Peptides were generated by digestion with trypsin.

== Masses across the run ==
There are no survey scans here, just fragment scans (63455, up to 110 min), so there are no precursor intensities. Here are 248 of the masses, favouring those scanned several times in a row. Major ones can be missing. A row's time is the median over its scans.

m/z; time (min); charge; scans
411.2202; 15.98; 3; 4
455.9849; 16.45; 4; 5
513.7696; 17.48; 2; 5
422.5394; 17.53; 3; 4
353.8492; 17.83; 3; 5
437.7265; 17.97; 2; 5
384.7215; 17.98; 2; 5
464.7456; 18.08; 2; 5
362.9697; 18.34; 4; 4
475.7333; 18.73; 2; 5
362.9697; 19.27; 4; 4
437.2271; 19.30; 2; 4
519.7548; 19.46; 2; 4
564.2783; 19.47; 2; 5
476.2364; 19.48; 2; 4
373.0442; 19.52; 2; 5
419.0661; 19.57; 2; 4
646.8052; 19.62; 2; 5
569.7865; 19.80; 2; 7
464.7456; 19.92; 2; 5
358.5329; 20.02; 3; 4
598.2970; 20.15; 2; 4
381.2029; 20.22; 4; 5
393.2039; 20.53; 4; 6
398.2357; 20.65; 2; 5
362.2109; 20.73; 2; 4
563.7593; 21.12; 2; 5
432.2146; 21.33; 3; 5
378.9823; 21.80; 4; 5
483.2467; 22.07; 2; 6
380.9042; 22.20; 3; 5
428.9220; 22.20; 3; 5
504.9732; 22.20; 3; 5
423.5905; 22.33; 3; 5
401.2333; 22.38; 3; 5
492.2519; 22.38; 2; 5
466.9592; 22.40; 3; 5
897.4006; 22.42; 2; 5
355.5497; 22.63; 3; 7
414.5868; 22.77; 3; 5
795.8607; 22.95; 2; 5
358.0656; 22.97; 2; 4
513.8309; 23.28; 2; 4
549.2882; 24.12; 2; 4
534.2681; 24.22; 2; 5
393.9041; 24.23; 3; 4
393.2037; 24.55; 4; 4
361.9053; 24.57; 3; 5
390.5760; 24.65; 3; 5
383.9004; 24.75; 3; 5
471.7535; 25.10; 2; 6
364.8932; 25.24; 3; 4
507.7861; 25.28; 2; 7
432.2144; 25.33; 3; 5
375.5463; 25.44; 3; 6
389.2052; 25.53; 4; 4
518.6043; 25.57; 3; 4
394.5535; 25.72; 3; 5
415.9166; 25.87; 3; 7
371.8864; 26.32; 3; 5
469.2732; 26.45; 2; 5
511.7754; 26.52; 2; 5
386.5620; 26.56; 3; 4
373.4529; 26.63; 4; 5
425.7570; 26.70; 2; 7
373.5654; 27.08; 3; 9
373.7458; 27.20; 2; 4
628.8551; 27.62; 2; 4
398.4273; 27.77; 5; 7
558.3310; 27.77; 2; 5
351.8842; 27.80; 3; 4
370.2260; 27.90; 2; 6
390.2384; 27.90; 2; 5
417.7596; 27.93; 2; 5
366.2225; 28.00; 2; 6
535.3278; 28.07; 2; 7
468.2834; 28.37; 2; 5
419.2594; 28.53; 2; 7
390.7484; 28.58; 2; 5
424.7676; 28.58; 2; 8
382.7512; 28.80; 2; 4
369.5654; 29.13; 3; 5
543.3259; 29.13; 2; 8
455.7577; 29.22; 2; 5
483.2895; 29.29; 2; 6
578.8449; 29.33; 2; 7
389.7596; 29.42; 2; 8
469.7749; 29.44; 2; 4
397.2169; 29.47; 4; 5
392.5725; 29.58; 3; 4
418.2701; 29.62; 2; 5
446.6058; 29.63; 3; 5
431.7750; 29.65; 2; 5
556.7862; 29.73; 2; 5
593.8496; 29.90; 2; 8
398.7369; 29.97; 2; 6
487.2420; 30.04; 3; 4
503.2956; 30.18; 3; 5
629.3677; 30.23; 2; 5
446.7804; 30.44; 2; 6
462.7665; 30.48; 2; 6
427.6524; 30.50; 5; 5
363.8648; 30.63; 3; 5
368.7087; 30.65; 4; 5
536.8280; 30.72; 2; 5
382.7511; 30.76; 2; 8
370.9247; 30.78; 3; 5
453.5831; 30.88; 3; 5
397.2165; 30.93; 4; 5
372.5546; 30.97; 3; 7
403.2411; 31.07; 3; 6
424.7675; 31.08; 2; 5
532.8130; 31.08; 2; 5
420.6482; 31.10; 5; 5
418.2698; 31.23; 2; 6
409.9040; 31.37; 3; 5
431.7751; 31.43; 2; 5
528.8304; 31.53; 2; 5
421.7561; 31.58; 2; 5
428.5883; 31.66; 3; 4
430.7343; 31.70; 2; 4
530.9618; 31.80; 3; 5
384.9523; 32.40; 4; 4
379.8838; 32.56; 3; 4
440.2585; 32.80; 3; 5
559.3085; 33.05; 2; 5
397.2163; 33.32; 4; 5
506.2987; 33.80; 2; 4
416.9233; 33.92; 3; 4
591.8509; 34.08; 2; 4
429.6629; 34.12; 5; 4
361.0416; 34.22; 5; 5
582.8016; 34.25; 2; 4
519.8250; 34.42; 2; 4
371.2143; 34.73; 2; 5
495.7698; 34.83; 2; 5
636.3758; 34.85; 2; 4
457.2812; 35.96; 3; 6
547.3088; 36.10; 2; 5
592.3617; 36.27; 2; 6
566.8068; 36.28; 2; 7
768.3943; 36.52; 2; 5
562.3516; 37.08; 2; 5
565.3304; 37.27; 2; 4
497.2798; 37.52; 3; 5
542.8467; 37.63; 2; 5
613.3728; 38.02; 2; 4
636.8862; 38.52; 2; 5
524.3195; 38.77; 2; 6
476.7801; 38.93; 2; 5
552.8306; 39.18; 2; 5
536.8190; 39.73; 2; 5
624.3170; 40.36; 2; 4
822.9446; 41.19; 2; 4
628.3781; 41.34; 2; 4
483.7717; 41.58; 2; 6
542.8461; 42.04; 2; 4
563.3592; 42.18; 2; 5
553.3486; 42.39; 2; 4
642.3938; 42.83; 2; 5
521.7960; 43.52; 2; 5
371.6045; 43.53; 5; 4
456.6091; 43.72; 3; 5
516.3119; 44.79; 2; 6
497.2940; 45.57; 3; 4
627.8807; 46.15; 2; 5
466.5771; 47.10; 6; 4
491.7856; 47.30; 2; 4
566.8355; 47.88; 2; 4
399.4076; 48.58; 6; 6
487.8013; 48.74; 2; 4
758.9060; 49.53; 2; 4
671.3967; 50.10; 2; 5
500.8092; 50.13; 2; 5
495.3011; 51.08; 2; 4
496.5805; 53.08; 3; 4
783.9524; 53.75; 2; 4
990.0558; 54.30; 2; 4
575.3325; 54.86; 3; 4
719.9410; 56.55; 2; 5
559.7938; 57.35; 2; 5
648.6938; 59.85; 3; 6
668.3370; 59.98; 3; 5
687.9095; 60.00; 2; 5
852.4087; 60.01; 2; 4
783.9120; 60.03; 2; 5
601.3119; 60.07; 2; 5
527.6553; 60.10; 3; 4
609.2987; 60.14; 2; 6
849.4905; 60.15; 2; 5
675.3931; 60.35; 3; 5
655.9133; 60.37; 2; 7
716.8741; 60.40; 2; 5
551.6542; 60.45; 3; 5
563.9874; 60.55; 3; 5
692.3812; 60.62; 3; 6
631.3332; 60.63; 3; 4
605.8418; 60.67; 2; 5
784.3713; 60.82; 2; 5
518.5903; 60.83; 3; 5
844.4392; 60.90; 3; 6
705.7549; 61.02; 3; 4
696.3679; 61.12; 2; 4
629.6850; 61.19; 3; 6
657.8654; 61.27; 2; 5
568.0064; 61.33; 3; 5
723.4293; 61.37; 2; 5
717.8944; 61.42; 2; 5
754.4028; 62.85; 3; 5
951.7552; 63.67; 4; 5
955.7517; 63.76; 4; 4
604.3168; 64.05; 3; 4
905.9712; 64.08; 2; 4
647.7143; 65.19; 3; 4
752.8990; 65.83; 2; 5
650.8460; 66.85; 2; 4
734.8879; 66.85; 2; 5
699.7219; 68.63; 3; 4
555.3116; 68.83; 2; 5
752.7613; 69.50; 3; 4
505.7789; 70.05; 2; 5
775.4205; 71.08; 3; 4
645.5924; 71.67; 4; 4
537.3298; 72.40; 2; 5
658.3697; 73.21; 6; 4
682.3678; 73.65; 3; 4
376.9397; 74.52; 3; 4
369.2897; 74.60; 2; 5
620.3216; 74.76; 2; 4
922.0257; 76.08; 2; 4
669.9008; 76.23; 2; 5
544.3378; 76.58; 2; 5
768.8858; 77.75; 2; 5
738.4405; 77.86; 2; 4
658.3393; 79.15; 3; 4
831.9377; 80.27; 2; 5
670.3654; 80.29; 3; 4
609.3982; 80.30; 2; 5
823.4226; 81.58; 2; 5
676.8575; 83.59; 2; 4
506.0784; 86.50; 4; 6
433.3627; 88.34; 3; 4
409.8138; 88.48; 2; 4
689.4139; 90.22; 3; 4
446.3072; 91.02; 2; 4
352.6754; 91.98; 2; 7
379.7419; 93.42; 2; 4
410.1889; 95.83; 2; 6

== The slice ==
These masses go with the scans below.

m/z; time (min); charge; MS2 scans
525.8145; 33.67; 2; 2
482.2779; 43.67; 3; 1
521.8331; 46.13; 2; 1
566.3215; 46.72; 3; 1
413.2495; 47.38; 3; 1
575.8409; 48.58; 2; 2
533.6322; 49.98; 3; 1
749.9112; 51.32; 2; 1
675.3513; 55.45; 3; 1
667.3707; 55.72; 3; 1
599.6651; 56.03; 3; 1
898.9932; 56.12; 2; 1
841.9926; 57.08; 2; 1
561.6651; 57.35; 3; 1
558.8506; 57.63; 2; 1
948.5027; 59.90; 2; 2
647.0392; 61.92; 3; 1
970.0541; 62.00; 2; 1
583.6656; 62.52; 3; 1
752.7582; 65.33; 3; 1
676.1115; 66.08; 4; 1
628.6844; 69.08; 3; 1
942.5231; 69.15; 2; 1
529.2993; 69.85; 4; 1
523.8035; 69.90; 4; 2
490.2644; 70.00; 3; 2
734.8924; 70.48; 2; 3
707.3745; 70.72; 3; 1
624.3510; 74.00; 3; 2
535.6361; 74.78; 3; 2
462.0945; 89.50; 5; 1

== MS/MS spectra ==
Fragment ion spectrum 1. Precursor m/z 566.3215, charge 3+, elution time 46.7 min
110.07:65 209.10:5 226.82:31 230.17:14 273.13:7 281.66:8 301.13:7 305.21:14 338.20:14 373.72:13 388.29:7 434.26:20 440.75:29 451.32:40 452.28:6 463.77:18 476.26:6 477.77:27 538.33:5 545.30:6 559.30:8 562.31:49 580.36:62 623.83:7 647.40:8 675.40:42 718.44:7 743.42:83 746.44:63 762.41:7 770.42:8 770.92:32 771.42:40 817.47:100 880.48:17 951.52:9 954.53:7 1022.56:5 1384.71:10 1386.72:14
Ranked matches:
  [TMTpro]-EQLAAHYEK[TMTpro] (0.99)
Explained peaks: 451.32 (y1); 580.36 (y2); 743.42 (y3); 880.48 (y4); 440.75 (y4 2+); 951.52 (y5); 476.26 (y5 2+); 1022.56 (y6); 434.26 (b1); 562.31 (b2); 675.40 (b3); 746.44 (b4); 817.47 (b5); 954.53 (b6); 477.77 (b6 2+); 559.30 (b7 2+); 623.83 (b8 2+); 647.40 (a3); 718.44 (a4); 209.10 (internal AH); 273.13 (internal HY-CO); 301.13 (internal HY); 110.07 (H immonium); 305.21 (whole tag)

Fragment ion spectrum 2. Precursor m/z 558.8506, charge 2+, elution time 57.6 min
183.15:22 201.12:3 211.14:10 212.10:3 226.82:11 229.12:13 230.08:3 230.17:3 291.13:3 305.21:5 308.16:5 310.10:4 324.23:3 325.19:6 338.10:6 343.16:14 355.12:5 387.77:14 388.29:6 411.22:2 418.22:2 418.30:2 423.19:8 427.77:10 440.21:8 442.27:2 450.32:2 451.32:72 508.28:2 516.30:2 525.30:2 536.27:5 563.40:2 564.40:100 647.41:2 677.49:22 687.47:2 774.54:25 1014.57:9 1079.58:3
Ranked matches:
  LDNPILK[TMTpro] (0.98)
Explained peaks: 451.32 (y1); 564.40 (y2); 677.49 (y3); 774.54 (y4); 387.77 (y4 2+); 229.12 (b2); 343.16 (b3); 440.21 (b4); 423.19 (b4-NH3); 536.27 (b5-NH3); 201.12 (a2); 183.15 (internal PI-CO); 211.14 (internal PI); 212.10 (internal NP); 230.08 (internal DN); 324.23 (internal PIL); 325.19 (internal NPI); 305.21 (whole tag)

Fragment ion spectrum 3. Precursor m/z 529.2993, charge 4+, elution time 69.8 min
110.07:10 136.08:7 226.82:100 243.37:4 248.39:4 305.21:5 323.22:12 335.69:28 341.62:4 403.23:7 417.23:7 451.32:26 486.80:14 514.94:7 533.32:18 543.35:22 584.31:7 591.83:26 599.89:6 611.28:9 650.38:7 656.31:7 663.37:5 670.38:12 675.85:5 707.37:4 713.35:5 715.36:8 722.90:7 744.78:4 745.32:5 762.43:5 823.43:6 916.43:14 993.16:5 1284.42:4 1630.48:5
Ranked matches:
  [TMTpro]-VEHYVPAVEEAIK[TMTpro] + a sodium ion in place of a proton (+21.982 Da) (site open) (0.90)
Explained peaks: 451.32 (y1); 591.83 (y8 2+); 722.90 (y10 2+); 533.32 (b2); 670.38 (b3); 335.69 (b3 2+); 417.23 (b4 2+); 675.85 (b9 2+); 823.43 (b12-H2O 2+); 110.07 (H immonium); 136.08 (Y immonium); 305.21 (whole tag)

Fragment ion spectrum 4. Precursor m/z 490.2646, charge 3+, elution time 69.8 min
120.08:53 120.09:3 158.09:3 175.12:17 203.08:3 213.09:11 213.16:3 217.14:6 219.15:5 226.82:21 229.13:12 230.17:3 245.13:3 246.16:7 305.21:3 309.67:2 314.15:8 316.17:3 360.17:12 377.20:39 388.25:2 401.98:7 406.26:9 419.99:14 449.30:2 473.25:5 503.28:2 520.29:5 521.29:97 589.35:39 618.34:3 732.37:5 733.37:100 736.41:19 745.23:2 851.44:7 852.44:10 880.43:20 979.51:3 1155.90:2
Ranked matches:
  [TMTpro]-TDPDFVIMAR (0.99)
Explained peaks: 175.12 (y1); 246.16 (y2); 377.20 (y3); 589.35 (y5); 736.41 (y6); 851.44 (y7); 406.26 (b1); 521.29 (b2); 618.34 (b3); 733.37 (b4); 880.43 (b5); 979.51 (b6); 158.09 (y1-NH3); 229.13 (y2-NH3); 360.17 (y3-NH3); 473.25 (y4-NH3); 503.28 (b2-H2O); 852.44 (a5); 203.08 (internal MA); 213.09 (internal DP); 213.16 (internal VI); 217.14 (internal IM-CO); 245.13 (internal IM); 316.17 (internal IMA); 120.08 (F immonium); 305.21 (whole tag)

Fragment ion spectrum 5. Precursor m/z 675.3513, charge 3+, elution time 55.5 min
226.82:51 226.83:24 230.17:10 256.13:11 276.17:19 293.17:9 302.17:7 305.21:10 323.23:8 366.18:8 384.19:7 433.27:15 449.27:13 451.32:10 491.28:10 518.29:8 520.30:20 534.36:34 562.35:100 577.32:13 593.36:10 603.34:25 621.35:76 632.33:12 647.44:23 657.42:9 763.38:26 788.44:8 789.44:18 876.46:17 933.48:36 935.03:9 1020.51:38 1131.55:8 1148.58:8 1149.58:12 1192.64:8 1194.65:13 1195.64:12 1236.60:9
Ranked matches:
  [TMTpro]-QSTPASQSGLMNIETR (0.99)
Explained peaks: 276.17 (y2); 518.29 (y4); 632.33 (y5); 763.38 (y6); 933.48 (y8); 1020.51 (y9); 433.27 (b1); 520.30 (b2); 621.35 (b3); 789.44 (b5); 876.46 (b6); 1148.58 (b9); 603.34 (b3-H2O); 1131.55 (b9-NH3); 593.36 (a3); 256.13 (internal PAS); 384.19 (internal PASQ); 305.21 (whole tag)

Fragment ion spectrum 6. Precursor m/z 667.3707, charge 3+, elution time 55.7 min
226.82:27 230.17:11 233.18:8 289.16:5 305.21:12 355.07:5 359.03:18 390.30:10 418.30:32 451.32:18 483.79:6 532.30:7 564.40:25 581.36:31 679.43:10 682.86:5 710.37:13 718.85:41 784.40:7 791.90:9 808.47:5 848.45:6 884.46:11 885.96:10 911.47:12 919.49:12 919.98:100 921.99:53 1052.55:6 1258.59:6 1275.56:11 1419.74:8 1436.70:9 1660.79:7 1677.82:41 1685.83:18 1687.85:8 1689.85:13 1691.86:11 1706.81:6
Ranked matches:
  [TMTpro]-LYPGGRDEEDLK[TMTpro] (0.85)
  [TMTpro]-IYPGGRDEEDLK[TMTpro] (0.15)
The I/L forms fit the peaks equally well.
Explained peaks for the first candidate: 451.32 (y1); 564.40 (y2); 679.43 (y3); 808.47 (y4); 1052.55 (y6); 1419.74 (y10); 710.37 (y10 2+); 791.90 (y11 2+); 418.30 (b1); 581.36 (b2); 532.30 (b7 2+); 1436.70 (b10); 718.85 (b10 2+); 390.30 (a1); 305.21 (whole tag)

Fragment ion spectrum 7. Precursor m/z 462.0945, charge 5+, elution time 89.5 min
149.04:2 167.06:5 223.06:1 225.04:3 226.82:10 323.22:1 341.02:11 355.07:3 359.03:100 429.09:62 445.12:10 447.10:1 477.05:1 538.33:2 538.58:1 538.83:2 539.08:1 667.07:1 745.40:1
Ranked matches: none found

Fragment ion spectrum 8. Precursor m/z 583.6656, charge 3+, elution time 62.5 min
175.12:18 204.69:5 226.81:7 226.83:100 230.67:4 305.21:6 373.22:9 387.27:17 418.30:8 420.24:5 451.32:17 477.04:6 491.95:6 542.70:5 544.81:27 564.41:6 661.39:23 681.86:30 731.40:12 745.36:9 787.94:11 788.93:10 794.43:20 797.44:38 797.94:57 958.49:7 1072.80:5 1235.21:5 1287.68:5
Ranked matches:
  [TMTpro]-IQDLTERSDVLR (0.99)
Explained peaks: 175.12 (y1); 387.27 (y3); 373.22 (y6 2+); 544.81 (y9 2+); 418.30 (b1); 661.39 (b3); 681.86 (b9 2+); 731.40 (b10 2+); 787.94 (b11 2+); 958.49 (y8-NH3); 305.21 (whole tag)

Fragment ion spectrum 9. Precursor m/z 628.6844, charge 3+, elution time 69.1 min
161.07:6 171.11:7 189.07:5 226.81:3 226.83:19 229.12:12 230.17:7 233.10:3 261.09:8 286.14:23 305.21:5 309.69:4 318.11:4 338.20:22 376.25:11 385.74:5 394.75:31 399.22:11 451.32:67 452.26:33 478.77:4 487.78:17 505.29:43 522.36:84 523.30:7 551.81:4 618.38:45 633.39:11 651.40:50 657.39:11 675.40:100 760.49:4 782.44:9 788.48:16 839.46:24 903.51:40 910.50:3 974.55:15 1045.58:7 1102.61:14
Ranked matches:
  [TMTpro]-AELGLDAAGMEAK[TMTpro] (0.99)
Explained peaks: 451.32 (y1); 522.36 (y2); 651.40 (y3); 782.44 (y4); 839.46 (y5); 910.50 (y6); 376.25 (b1); 505.29 (b2); 618.38 (b3); 675.40 (b4); 788.48 (b5); 903.51 (b6); 974.55 (b7); 1045.58 (b8); 1102.61 (b9); 633.39 (y3-H2O); 657.39 (b4-H2O); 760.49 (a5); 161.07 (internal GM-CO); 171.11 (internal LG); 189.07 (internal GM); 229.12 (internal LD); 233.10 (internal ME-CO); 261.09 (internal ME); 286.14 (internal GLD); 318.11 (internal GME); 399.22 (internal LGLD); 305.21 (whole tag)

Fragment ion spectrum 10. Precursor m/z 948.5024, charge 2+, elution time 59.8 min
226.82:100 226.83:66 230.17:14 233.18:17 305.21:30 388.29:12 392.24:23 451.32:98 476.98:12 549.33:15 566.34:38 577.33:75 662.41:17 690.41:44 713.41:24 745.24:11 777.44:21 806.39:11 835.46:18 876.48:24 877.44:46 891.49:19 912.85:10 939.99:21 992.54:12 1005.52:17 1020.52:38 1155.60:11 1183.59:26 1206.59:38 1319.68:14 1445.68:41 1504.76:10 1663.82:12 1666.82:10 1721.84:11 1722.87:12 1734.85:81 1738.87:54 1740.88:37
Ranked matches:
  [TMTpro]-SGQISNEYFDK[TMTpro] (0.99)
Explained peaks: 451.32 (y1); 566.34 (y2); 713.41 (y3); 876.48 (y4); 1005.52 (y5); 1206.59 (y7); 1319.68 (y8); 1504.76 (y10); 392.24 (b1); 577.33 (b3); 690.41 (b4); 777.44 (b5); 891.49 (b6); 1020.52 (b7); 1183.59 (b8); 1445.68 (b10); 549.33 (a3); 662.41 (a4); 1155.60 (a8); 939.99 (p-NH3 2+); 305.21 (whole tag)

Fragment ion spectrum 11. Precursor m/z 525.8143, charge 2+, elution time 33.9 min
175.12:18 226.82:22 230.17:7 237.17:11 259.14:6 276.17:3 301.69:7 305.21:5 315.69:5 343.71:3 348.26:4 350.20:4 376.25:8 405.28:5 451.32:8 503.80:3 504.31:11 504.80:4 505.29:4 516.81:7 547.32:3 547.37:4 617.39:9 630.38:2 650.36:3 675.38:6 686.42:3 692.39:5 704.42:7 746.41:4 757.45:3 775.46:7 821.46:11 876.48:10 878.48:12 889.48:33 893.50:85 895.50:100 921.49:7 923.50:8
Ranked matches:
  [TMTpro]-AQLSATR (0.99)
Explained peaks: 175.12 (y1); 276.17 (y2); 547.32 (y5); 675.38 (y6); 376.25 (b1); 504.31 (b2); 617.39 (b3); 704.42 (b4); 775.46 (b5); 259.14 (y2-NH3); 686.42 (b4-H2O); 757.45 (b5-H2O); 348.26 (a1); 516.81 (p-H2O 2+); 305.21 (whole tag)

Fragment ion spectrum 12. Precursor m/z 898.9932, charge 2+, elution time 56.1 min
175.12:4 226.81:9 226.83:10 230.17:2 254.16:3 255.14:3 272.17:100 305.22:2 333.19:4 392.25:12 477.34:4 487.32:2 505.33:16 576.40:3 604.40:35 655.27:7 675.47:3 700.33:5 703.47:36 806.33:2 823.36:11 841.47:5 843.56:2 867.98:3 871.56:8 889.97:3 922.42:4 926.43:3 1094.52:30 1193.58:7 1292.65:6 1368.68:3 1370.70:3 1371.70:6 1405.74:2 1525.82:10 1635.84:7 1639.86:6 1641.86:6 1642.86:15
Ranked matches:
  [TMTpro]-SIVVPAPEAQNDPR (0.99)
Explained peaks: 175.12 (y1); 272.17 (y2); 700.33 (y6); 926.43 (y8); 1094.52 (y10); 1193.58 (y11); 1292.65 (y12); 1405.74 (y13); 392.25 (b1); 505.33 (b2); 604.40 (b3); 703.47 (b4); 871.56 (b6); 1525.82 (b12); 254.16 (y2-H2O); 255.14 (y2-NH3); 487.32 (b2-H2O); 477.34 (a2); 576.40 (a3); 675.47 (a4); 843.56 (a6); 655.27 (internal PEAQND); 305.22 (whole tag)

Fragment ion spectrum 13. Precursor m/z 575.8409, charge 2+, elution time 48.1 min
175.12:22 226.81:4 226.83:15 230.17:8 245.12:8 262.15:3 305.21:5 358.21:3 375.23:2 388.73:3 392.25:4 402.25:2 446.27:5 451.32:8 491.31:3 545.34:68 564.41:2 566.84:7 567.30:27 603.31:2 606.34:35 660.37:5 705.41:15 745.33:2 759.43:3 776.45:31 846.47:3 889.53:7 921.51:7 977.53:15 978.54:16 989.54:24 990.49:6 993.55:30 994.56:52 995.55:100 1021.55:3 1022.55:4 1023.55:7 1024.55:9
Ranked matches:
  [TMTpro]-SVDVAISR (0.99)
Explained peaks: 175.12 (y1); 262.15 (y2); 375.23 (y3); 446.27 (y4); 545.34 (y5); 660.37 (y6); 759.43 (y7); 392.25 (b1); 491.31 (b2); 606.34 (b3); 705.41 (b4); 776.45 (b5); 889.53 (b6); 245.12 (y2-NH3); 358.21 (y3-NH3); 305.21 (whole tag)

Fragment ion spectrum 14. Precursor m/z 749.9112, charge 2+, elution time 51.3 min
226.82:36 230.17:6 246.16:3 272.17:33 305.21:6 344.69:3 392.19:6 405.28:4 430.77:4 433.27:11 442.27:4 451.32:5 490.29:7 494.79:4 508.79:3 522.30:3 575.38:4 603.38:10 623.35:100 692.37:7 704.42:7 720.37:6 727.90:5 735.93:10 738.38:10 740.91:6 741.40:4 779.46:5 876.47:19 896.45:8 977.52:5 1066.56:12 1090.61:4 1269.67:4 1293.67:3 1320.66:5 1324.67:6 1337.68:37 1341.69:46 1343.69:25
Ranked matches:
  [TMTpro]-QGITGN[Deamidated]TLYAR (0.99)
Explained peaks: 246.16 (y2); 522.30 (y4); 623.35 (y5); 738.38 (y6); 896.45 (y8); 1066.56 (y10); 433.27 (b1); 490.29 (b2); 603.38 (b3); 704.42 (b4); 876.47 (b6); 977.52 (b7); 1090.61 (b8); 392.19 (y3-NH3); 720.37 (y6-H2O); 405.28 (a1); 575.38 (a3); 740.91 (p-H2O 2+); 741.40 (p-NH3 2+); 305.21 (whole tag)

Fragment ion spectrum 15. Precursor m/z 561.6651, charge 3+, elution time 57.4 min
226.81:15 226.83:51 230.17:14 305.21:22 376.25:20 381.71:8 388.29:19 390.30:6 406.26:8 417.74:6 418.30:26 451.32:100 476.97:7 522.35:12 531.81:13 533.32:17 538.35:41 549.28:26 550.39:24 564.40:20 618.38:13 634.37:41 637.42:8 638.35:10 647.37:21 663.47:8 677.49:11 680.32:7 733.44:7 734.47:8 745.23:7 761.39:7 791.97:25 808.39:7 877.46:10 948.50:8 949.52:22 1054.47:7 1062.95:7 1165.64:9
Ranked matches:
  [TMTpro]-TVEVTDPVSK[TMTpro] (0.99)
Explained peaks: 451.32 (y1); 538.35 (y2); 637.42 (y3); 734.47 (y4); 406.26 (b1); 634.37 (b3); 733.44 (b4); 949.52 (b6); 305.21 (whole tag)

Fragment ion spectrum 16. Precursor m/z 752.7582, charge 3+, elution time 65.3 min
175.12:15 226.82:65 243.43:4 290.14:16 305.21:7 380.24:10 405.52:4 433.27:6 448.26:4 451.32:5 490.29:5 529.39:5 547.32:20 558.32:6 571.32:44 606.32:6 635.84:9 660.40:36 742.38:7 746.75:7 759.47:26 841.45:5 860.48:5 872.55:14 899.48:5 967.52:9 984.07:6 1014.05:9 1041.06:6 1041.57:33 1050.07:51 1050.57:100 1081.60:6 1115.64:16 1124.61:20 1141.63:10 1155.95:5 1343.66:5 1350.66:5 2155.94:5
Ranked matches:
  [TMTpro]-GQGIVLNEPSVVAIRQ[Deamidated]DR (0.95)
Explained peaks: 175.12 (y1); 290.14 (y2); 1141.63 (y10); 571.32 (y10 2+); 635.84 (y11 2+); 490.29 (b2); 547.32 (b3); 660.40 (b4); 759.47 (b5); 872.55 (b6); 1115.64 (b8); 984.07 (b16 2+); 742.38 (y6-NH3); 841.45 (y7-NH3); 1124.61 (y10-NH3); 746.75 (p-H2O 3+); 305.21 (whole tag)

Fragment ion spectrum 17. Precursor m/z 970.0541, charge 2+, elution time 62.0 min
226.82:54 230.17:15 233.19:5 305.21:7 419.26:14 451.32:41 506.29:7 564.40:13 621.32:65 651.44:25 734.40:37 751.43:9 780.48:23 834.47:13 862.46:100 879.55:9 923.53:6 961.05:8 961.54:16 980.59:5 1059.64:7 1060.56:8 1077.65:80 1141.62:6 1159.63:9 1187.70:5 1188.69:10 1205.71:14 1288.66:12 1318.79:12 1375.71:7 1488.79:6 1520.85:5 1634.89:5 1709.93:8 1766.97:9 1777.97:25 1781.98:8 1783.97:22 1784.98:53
Ranked matches:
  [TMTpro]-NSDIQPTVESLK[TMTpro] (0.99)
Explained peaks: 451.32 (y1); 564.40 (y2); 651.44 (y3); 780.48 (y4); 879.55 (y5); 980.59 (y6); 1077.65 (y7); 1205.71 (y8); 1318.79 (y9); 1520.85 (y11); 419.26 (b1); 506.29 (b2); 621.32 (b3); 734.40 (b4); 862.46 (b5); 1060.56 (b7); 1159.63 (b8); 1288.66 (b9); 1375.71 (b10); 1488.79 (b11); 1059.64 (y7-H2O); 1187.70 (y8-H2O); 1188.69 (y8-NH3); 1141.62 (b8-H2O); 834.47 (a5); 961.05 (p-H2O 2+); 961.54 (p-NH3 2+); 305.21 (whole tag)

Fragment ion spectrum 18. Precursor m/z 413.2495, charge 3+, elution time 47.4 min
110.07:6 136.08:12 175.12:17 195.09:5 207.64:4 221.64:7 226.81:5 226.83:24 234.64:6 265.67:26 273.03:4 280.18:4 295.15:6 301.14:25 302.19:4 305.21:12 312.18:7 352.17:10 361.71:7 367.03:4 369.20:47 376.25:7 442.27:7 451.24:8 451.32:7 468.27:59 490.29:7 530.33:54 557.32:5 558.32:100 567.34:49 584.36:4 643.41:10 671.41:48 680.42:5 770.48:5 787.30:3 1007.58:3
Ranked matches:
  [TMTpro]-N[Ammonia-loss]GVIVVGHR (0.70)
Explained peaks: 175.12 (y1); 312.18 (y2); 369.20 (y3); 468.27 (y4); 234.64 (y4 2+); 567.34 (y5); 680.42 (y6); 558.32 (b3); 671.41 (b4); 770.48 (b5); 295.15 (y2-NH3); 352.17 (y3-NH3); 451.24 (y4-NH3); 530.33 (a3); 643.41 (a4); 195.09 (internal GH); 110.07 (H immonium); 305.21 (whole tag)

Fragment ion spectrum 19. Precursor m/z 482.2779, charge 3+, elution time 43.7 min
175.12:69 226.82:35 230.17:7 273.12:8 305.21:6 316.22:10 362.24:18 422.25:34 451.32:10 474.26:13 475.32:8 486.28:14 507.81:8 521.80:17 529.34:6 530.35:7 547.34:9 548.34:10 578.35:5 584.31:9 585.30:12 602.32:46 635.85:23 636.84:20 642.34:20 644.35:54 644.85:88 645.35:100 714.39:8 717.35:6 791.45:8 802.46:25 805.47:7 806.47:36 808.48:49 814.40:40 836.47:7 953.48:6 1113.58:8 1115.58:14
Ranked matches:
  [TMTpro]-GIRPDQALDR (0.99)
Explained peaks: 175.12 (y1); 474.26 (y4); 602.32 (y5); 717.35 (y6); 814.40 (y7); 362.24 (b1); 475.32 (b2); 316.22 (b3 2+); 422.25 (b5 2+); 486.28 (b6 2+); 521.80 (b7 2+); 578.35 (b8 2+); 635.85 (b9 2+); 273.12 (y2-NH3); 584.31 (y5-H2O); 585.30 (y5-NH3); 953.48 (y8-NH3); 305.21 (whole tag)

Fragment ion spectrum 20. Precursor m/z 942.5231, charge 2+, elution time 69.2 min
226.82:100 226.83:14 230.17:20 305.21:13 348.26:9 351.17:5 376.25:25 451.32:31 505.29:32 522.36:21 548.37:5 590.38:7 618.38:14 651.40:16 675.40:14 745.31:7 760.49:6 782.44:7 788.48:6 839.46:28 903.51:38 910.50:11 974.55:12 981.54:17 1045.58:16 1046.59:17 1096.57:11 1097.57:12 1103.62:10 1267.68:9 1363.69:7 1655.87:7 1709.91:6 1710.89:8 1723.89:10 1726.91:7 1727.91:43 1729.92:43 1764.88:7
Same neutral mass as scan 9, in a different charge state and at about the same time. The peaks in common include scan 9's b7, b8, y1, y2, y3, y4, y5 and y6.
Ranked matches:
  [TMTpro]-AELGLDAAGMEAK[TMTpro] (0.99)
Explained peaks: 451.32 (y1); 522.36 (y2); 651.40 (y3); 782.44 (y4); 839.46 (y5); 910.50 (y6); 981.54 (y7); 1096.57 (y8); 376.25 (b1); 505.29 (b2); 618.38 (b3); 675.40 (b4); 788.48 (b5); 903.51 (b6); 974.55 (b7); 1045.58 (b8); 348.26 (a1); 590.38 (a3); 760.49 (a5); 305.21 (whole tag); 1046.59 (b8 M+1); 1097.57 (y8 M+1)

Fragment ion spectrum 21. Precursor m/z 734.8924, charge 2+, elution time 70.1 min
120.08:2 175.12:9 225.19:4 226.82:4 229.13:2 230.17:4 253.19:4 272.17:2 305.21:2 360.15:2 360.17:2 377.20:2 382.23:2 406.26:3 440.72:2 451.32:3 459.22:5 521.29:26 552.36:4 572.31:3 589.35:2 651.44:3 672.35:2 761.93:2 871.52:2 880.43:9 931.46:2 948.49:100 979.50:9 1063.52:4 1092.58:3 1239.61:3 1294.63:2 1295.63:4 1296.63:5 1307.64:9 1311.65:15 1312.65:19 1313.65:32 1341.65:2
The same neutral mass as scan 4, in a different charge state and at about the same time. Recurring here: scan 4's b1, b2, b5, b6, y1, y3 and y5.
Ranked matches:
  [TMTpro]-TDPDFVIMAR (0.99)
Explained peaks: 175.12 (y1); 377.20 (y3); 589.35 (y5); 948.49 (y8); 1063.52 (y9); 406.26 (b1); 521.29 (b2); 880.43 (b5); 979.50 (b6); 1092.58 (b7); 229.13 (y2-NH3); 360.17 (y3-NH3); 931.46 (y8-NH3); 360.15 (internal PDF); 459.22 (internal PDFV); 572.31 (internal PDFVI); 120.08 (F immonium); 305.21 (whole tag)

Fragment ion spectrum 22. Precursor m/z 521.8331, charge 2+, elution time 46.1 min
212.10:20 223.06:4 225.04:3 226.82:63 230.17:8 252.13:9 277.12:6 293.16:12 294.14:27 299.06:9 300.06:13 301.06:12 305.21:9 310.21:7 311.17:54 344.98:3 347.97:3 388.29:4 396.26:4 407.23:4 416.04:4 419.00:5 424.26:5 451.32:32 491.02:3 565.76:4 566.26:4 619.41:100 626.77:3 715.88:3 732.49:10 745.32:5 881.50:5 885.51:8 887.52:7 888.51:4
Ranked matches:
  NPVIPAK[TMTpro] (0.90)
Explained peaks: 451.32 (y1); 619.41 (y3); 732.49 (y4); 212.10 (b2); 311.17 (b3); 424.26 (b4); 293.16 (b3-H2O); 294.14 (b3-NH3); 407.23 (b4-NH3); 396.26 (a4); 310.21 (internal PVI); 305.21 (whole tag)

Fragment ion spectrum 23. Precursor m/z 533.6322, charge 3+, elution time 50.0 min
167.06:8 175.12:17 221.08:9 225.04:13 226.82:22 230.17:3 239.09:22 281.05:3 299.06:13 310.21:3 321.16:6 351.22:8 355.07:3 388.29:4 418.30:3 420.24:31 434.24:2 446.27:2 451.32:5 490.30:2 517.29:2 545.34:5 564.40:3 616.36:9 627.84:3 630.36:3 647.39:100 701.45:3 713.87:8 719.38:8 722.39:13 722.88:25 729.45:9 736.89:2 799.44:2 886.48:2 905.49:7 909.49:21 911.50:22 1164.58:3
Ranked matches:
  [TMTpro]-LDYSDRVTVAR (0.90)
Explained peaks: 175.12 (y1); 446.27 (y4); 545.34 (y5); 701.45 (y6); 351.22 (y6 2+); 418.30 (b1); 627.84 (b8 2+); 799.44 (y7-NH3); 886.48 (y8-NH3); 1164.58 (y10-NH3)

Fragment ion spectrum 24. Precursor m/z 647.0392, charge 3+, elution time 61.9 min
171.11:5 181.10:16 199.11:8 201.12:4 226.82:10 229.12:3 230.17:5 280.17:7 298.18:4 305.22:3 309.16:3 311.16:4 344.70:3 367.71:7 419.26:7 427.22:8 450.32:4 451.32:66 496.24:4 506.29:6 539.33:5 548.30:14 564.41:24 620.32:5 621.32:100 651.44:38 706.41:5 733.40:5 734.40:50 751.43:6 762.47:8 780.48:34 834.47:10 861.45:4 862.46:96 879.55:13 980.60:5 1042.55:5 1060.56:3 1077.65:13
The same neutral mass as scan 17, at another charge and at about the same time. Shared peaks include scan 17's b7, y1, y2, y3, y4, y5, y6 and y7.
Ranked matches:
  [TMTpro]-NSDIQPTVESLK[TMTpro] (0.99)
Explained peaks: 451.32 (y1); 564.41 (y2); 651.44 (y3); 780.48 (y4); 879.55 (y5); 980.60 (y6); 1077.65 (y7); 539.33 (y7 2+); 419.26 (b1); 506.29 (b2); 621.32 (b3); 734.40 (b4); 862.46 (b5); 1060.56 (b7); 762.47 (y4-H2O); 1042.55 (b7-H2O); 706.41 (a4); 834.47 (a5); 171.11 (internal PT-CO); 181.10 (internal PT-H2O); 199.11 (internal PT); 201.12 (internal TV); 229.12 (internal DI); 280.17 (internal PTV-H2O); 298.18 (internal PTV); 427.22 (internal PTVE); 305.22 (whole tag)

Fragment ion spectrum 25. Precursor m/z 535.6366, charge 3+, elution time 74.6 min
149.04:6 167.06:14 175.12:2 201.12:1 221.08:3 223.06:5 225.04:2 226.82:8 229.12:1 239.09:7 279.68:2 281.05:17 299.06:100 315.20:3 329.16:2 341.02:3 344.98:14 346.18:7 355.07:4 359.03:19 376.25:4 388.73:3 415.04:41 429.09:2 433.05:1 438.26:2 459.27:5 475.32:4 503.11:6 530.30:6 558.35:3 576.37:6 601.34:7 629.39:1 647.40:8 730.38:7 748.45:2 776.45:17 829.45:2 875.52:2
Ranked matches:
  [TMTpro]-AVTAEVEAALGNR (0.99)
Explained peaks: 175.12 (y1); 346.18 (y3); 459.27 (y4); 530.30 (y5); 601.34 (y6); 730.38 (y7); 829.45 (y8); 376.25 (b1); 475.32 (b2); 576.37 (b3); 647.40 (b4); 776.45 (b5); 875.52 (b6); 329.16 (y3-NH3); 558.35 (b3-H2O); 629.39 (b4-H2O); 748.45 (a5)

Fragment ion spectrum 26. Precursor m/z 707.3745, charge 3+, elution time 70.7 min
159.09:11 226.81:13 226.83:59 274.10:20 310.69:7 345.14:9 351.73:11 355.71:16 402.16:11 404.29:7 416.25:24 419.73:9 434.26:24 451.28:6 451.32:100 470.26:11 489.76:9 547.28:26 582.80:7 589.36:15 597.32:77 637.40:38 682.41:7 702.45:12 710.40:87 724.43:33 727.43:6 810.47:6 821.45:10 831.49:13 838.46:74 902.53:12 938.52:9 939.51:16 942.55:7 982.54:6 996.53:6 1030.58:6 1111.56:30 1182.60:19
Ranked matches:
  [TMTpro]-EYLQTGDAVDSWK[TMTpro] (0.99)
Explained peaks: 451.32 (y1); 637.40 (y2); 724.43 (y3); 938.52 (y5); 434.26 (b1); 597.32 (b2); 710.40 (b3); 838.46 (b4); 939.51 (b5); 996.53 (b6); 1111.56 (b7); 1182.60 (b8); 310.69 (y2-NH3 2+); 821.45 (y4-H2O); 582.80 (y8-NH3 2+); 682.41 (a3); 810.47 (a4); 274.10 (internal TGD); 345.14 (internal TGDA); 402.16 (internal QTGD); 159.09 (W immonium)

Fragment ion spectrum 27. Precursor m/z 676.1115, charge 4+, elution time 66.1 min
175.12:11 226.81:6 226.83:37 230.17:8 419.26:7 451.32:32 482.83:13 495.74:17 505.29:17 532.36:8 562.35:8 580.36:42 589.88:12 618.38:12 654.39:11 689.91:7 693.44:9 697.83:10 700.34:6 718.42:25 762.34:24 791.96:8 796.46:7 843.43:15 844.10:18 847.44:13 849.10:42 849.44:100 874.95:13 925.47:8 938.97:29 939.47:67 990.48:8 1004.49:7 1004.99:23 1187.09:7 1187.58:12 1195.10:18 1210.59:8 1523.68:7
Ranked matches:
  [TMTpro]-NIK[TMTpro]VDEAGFEAAMEEQRR (0.99)
Explained peaks: 175.12 (y1); 990.48 (y8); 495.74 (y8 2+); 697.83 (y12 2+); 1523.68 (y13); 762.34 (y13 2+); 419.26 (b1); 482.83 (b3 2+); 532.36 (b4 2+); 589.88 (b5 2+); 654.39 (b6 2+); 689.91 (b7 2+); 718.42 (b8 2+); 791.96 (b9 2+); 700.34 (y5-NH3)

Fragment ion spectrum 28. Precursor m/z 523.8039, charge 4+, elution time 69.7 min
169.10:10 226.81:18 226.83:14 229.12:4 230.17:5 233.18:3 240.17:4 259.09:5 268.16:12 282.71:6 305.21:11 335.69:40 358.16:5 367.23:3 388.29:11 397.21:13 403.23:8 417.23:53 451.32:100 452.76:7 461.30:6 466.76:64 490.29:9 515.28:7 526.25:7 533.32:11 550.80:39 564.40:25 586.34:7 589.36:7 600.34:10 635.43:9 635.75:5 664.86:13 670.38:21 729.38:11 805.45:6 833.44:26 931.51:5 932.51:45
Against scan 3, the neutral mass is about 21.98 Da lighter. Shared peaks include that scan's b2, b3, b3 2+, b4 2+ and y1. Shifted by that mass, divided by the ion's charge: that scan's b9 2+ to 664.86.
Ranked matches:
  [TMTpro]-VEHYVPAVEEAIK[TMTpro] (0.99)
Explained peaks: 451.32 (y1); 564.40 (y2); 282.71 (y2 2+); 635.43 (y3); 533.32 (b2); 670.38 (b3); 335.69 (b3 2+); 833.44 (b4); 417.23 (b4 2+); 932.51 (b5); 466.76 (b5 2+); 515.28 (b6 2+); 550.80 (b7 2+); 600.34 (b8 2+); 664.86 (b9 2+); 729.38 (b10 2+); 805.45 (a4); 169.10 (internal PA); 229.12 (internal VE); 259.09 (internal EE); 268.16 (internal VPA); 358.16 (internal VEE); 367.23 (internal VPAV); 397.21 (internal PAVE); 526.25 (internal PAVEE); 305.21 (whole tag)

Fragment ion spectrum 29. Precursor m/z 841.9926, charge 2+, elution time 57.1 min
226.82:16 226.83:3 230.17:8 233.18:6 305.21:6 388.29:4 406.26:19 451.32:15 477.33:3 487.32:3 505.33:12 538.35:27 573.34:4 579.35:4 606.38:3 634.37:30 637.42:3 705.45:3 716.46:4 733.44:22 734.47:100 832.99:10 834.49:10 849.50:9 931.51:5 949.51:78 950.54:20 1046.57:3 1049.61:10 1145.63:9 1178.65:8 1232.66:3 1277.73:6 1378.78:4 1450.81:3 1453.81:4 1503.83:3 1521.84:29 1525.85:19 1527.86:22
Same neutral mass as scan 15, in a different charge state and at about the same time. The peaks in common include that scan's b1, b3, b4, b6, y1, y2, y3 and y4.
Ranked matches:
  [TMTpro]-TVEVTDPVSK[TMTpro] (0.99)
Explained peaks: 451.32 (y1); 538.35 (y2); 637.42 (y3); 734.47 (y4); 849.50 (y5); 950.54 (y6); 1049.61 (y7); 1178.65 (y8); 1277.73 (y9); 406.26 (b1); 505.33 (b2); 634.37 (b3); 733.44 (b4); 834.49 (b5); 949.51 (b6); 1046.57 (b7); 1145.63 (b8); 1232.66 (b9); 716.46 (y4-H2O); 487.32 (b2-H2O); 931.51 (b6-H2O); 477.33 (a2); 606.38 (a3); 705.45 (a4); 832.99 (p-H2O 2+); 305.21 (whole tag)

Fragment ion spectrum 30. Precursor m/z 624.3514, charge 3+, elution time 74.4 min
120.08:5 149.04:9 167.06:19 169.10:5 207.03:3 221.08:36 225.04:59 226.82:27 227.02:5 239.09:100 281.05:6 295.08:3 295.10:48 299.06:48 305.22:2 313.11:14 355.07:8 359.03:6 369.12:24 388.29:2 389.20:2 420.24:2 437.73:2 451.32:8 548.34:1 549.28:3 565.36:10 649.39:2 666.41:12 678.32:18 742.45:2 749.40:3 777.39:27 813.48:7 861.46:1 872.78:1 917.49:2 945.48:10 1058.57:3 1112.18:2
Ranked matches:
  [TMTpro]-DEEVPALFTNK[TMTpro] (0.99)
Explained peaks: 451.32 (y1); 565.36 (y2); 666.41 (y3); 813.48 (y4); 420.24 (b1); 549.28 (b2); 678.32 (b3); 777.39 (b4); 945.48 (b6); 1058.57 (b7); 548.34 (y2-NH3); 649.39 (y3-NH3); 749.40 (a4); 917.49 (a6); 120.08 (F immonium); 305.22 (whole tag)

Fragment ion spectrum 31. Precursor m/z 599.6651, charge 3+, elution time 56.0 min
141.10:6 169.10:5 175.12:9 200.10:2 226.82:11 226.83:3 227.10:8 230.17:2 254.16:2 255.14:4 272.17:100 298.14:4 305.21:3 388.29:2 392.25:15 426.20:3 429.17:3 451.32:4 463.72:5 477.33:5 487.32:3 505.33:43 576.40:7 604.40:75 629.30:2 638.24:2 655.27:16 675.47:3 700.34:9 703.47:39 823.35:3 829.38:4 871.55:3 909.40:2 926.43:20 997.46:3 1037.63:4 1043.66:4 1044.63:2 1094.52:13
The same neutral mass as scan 12, in a different charge state and at about the same time. Recurring here: that scan's b3, b4, b6, y1, y2, y6, y8 and y10.
Ranked matches:
  [TMTpro]-SIVVPAPEAQNDPR (0.99)
Explained peaks: 175.12 (y1); 272.17 (y2); 629.30 (y5); 700.34 (y6); 829.38 (y7); 926.43 (y8); 463.72 (y8 2+); 997.46 (y9); 1094.52 (y10); 392.25 (b1); 505.33 (b2); 604.40 (b3); 703.47 (b4); 871.55 (b6); 254.16 (y2-H2O); 255.14 (y2-NH3); 909.40 (y8-NH3); 487.32 (b2-H2O); 477.33 (a2); 576.40 (a3); 675.47 (a4); 141.10 (internal PA-CO); 169.10 (internal PA); 200.10 (internal AQ); 227.10 (internal PE); 298.14 (internal APE); 426.20 (internal PEAQ); 429.17 (internal AQND); 655.27 (internal PEAQND); 305.21 (whole tag)

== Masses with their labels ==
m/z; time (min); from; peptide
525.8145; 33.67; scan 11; [TMTpro]-AQLSATR
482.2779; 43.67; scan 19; [TMTpro]-GIRPDQALDR
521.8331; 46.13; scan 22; NPVIPAK[TMTpro]
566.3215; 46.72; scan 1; [TMTpro]-EQLAAHYEK[TMTpro]
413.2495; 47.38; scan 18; [TMTpro]-N[Ammonia-loss]GVIVVGHR (uncertain)
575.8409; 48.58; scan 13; [TMTpro]-SVDVAISR
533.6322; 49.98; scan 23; [TMTpro]-LDYSDRVTVAR
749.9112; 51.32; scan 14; [TMTpro]-QGITGN[Deamidated]TLYAR
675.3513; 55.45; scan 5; [TMTpro]-QSTPASQSGLMNIETR
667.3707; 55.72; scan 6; [TMTpro]-LYPGGRDEEDLK[TMTpro]
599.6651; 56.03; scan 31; [TMTpro]-SIVVPAPEAQNDPR
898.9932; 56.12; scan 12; [TMTpro]-SIVVPAPEAQNDPR
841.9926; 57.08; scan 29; [TMTpro]-TVEVTDPVSK[TMTpro]
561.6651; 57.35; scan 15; [TMTpro]-TVEVTDPVSK[TMTpro]
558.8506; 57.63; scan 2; LDNPILK[TMTpro]
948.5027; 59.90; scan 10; [TMTpro]-SGQISNEYFDK[TMTpro]
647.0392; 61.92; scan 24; [TMTpro]-NSDIQPTVESLK[TMTpro]
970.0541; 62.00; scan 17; [TMTpro]-NSDIQPTVESLK[TMTpro]
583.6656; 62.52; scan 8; [TMTpro]-IQDLTERSDVLR
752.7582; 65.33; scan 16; [TMTpro]-GQGIVLNEPSVVAIRQ[Deamidated]DR
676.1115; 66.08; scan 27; [TMTpro]-NIK[TMTpro]VDEAGFEAAMEEQRR
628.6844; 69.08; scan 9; [TMTpro]-AELGLDAAGMEAK[TMTpro]
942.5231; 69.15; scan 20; [TMTpro]-AELGLDAAGMEAK[TMTpro]
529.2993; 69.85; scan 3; [TMTpro]-VEHYVPAVEEAIK[TMTpro] with a sodium ion in place of a proton (+21.982 Da); the site is not settled
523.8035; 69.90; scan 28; [TMTpro]-VEHYVPAVEEAIK[TMTpro]
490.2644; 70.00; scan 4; [TMTpro]-TDPDFVIMAR
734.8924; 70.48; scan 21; [TMTpro]-TDPDFVIMAR
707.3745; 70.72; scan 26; [TMTpro]-EYLQTGDAVDSWK[TMTpro]
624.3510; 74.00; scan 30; [TMTpro]-DEEVPALFTNK[TMTpro]
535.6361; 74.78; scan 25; [TMTpro]-AVTAEVEAALGNR
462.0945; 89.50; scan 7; not assigned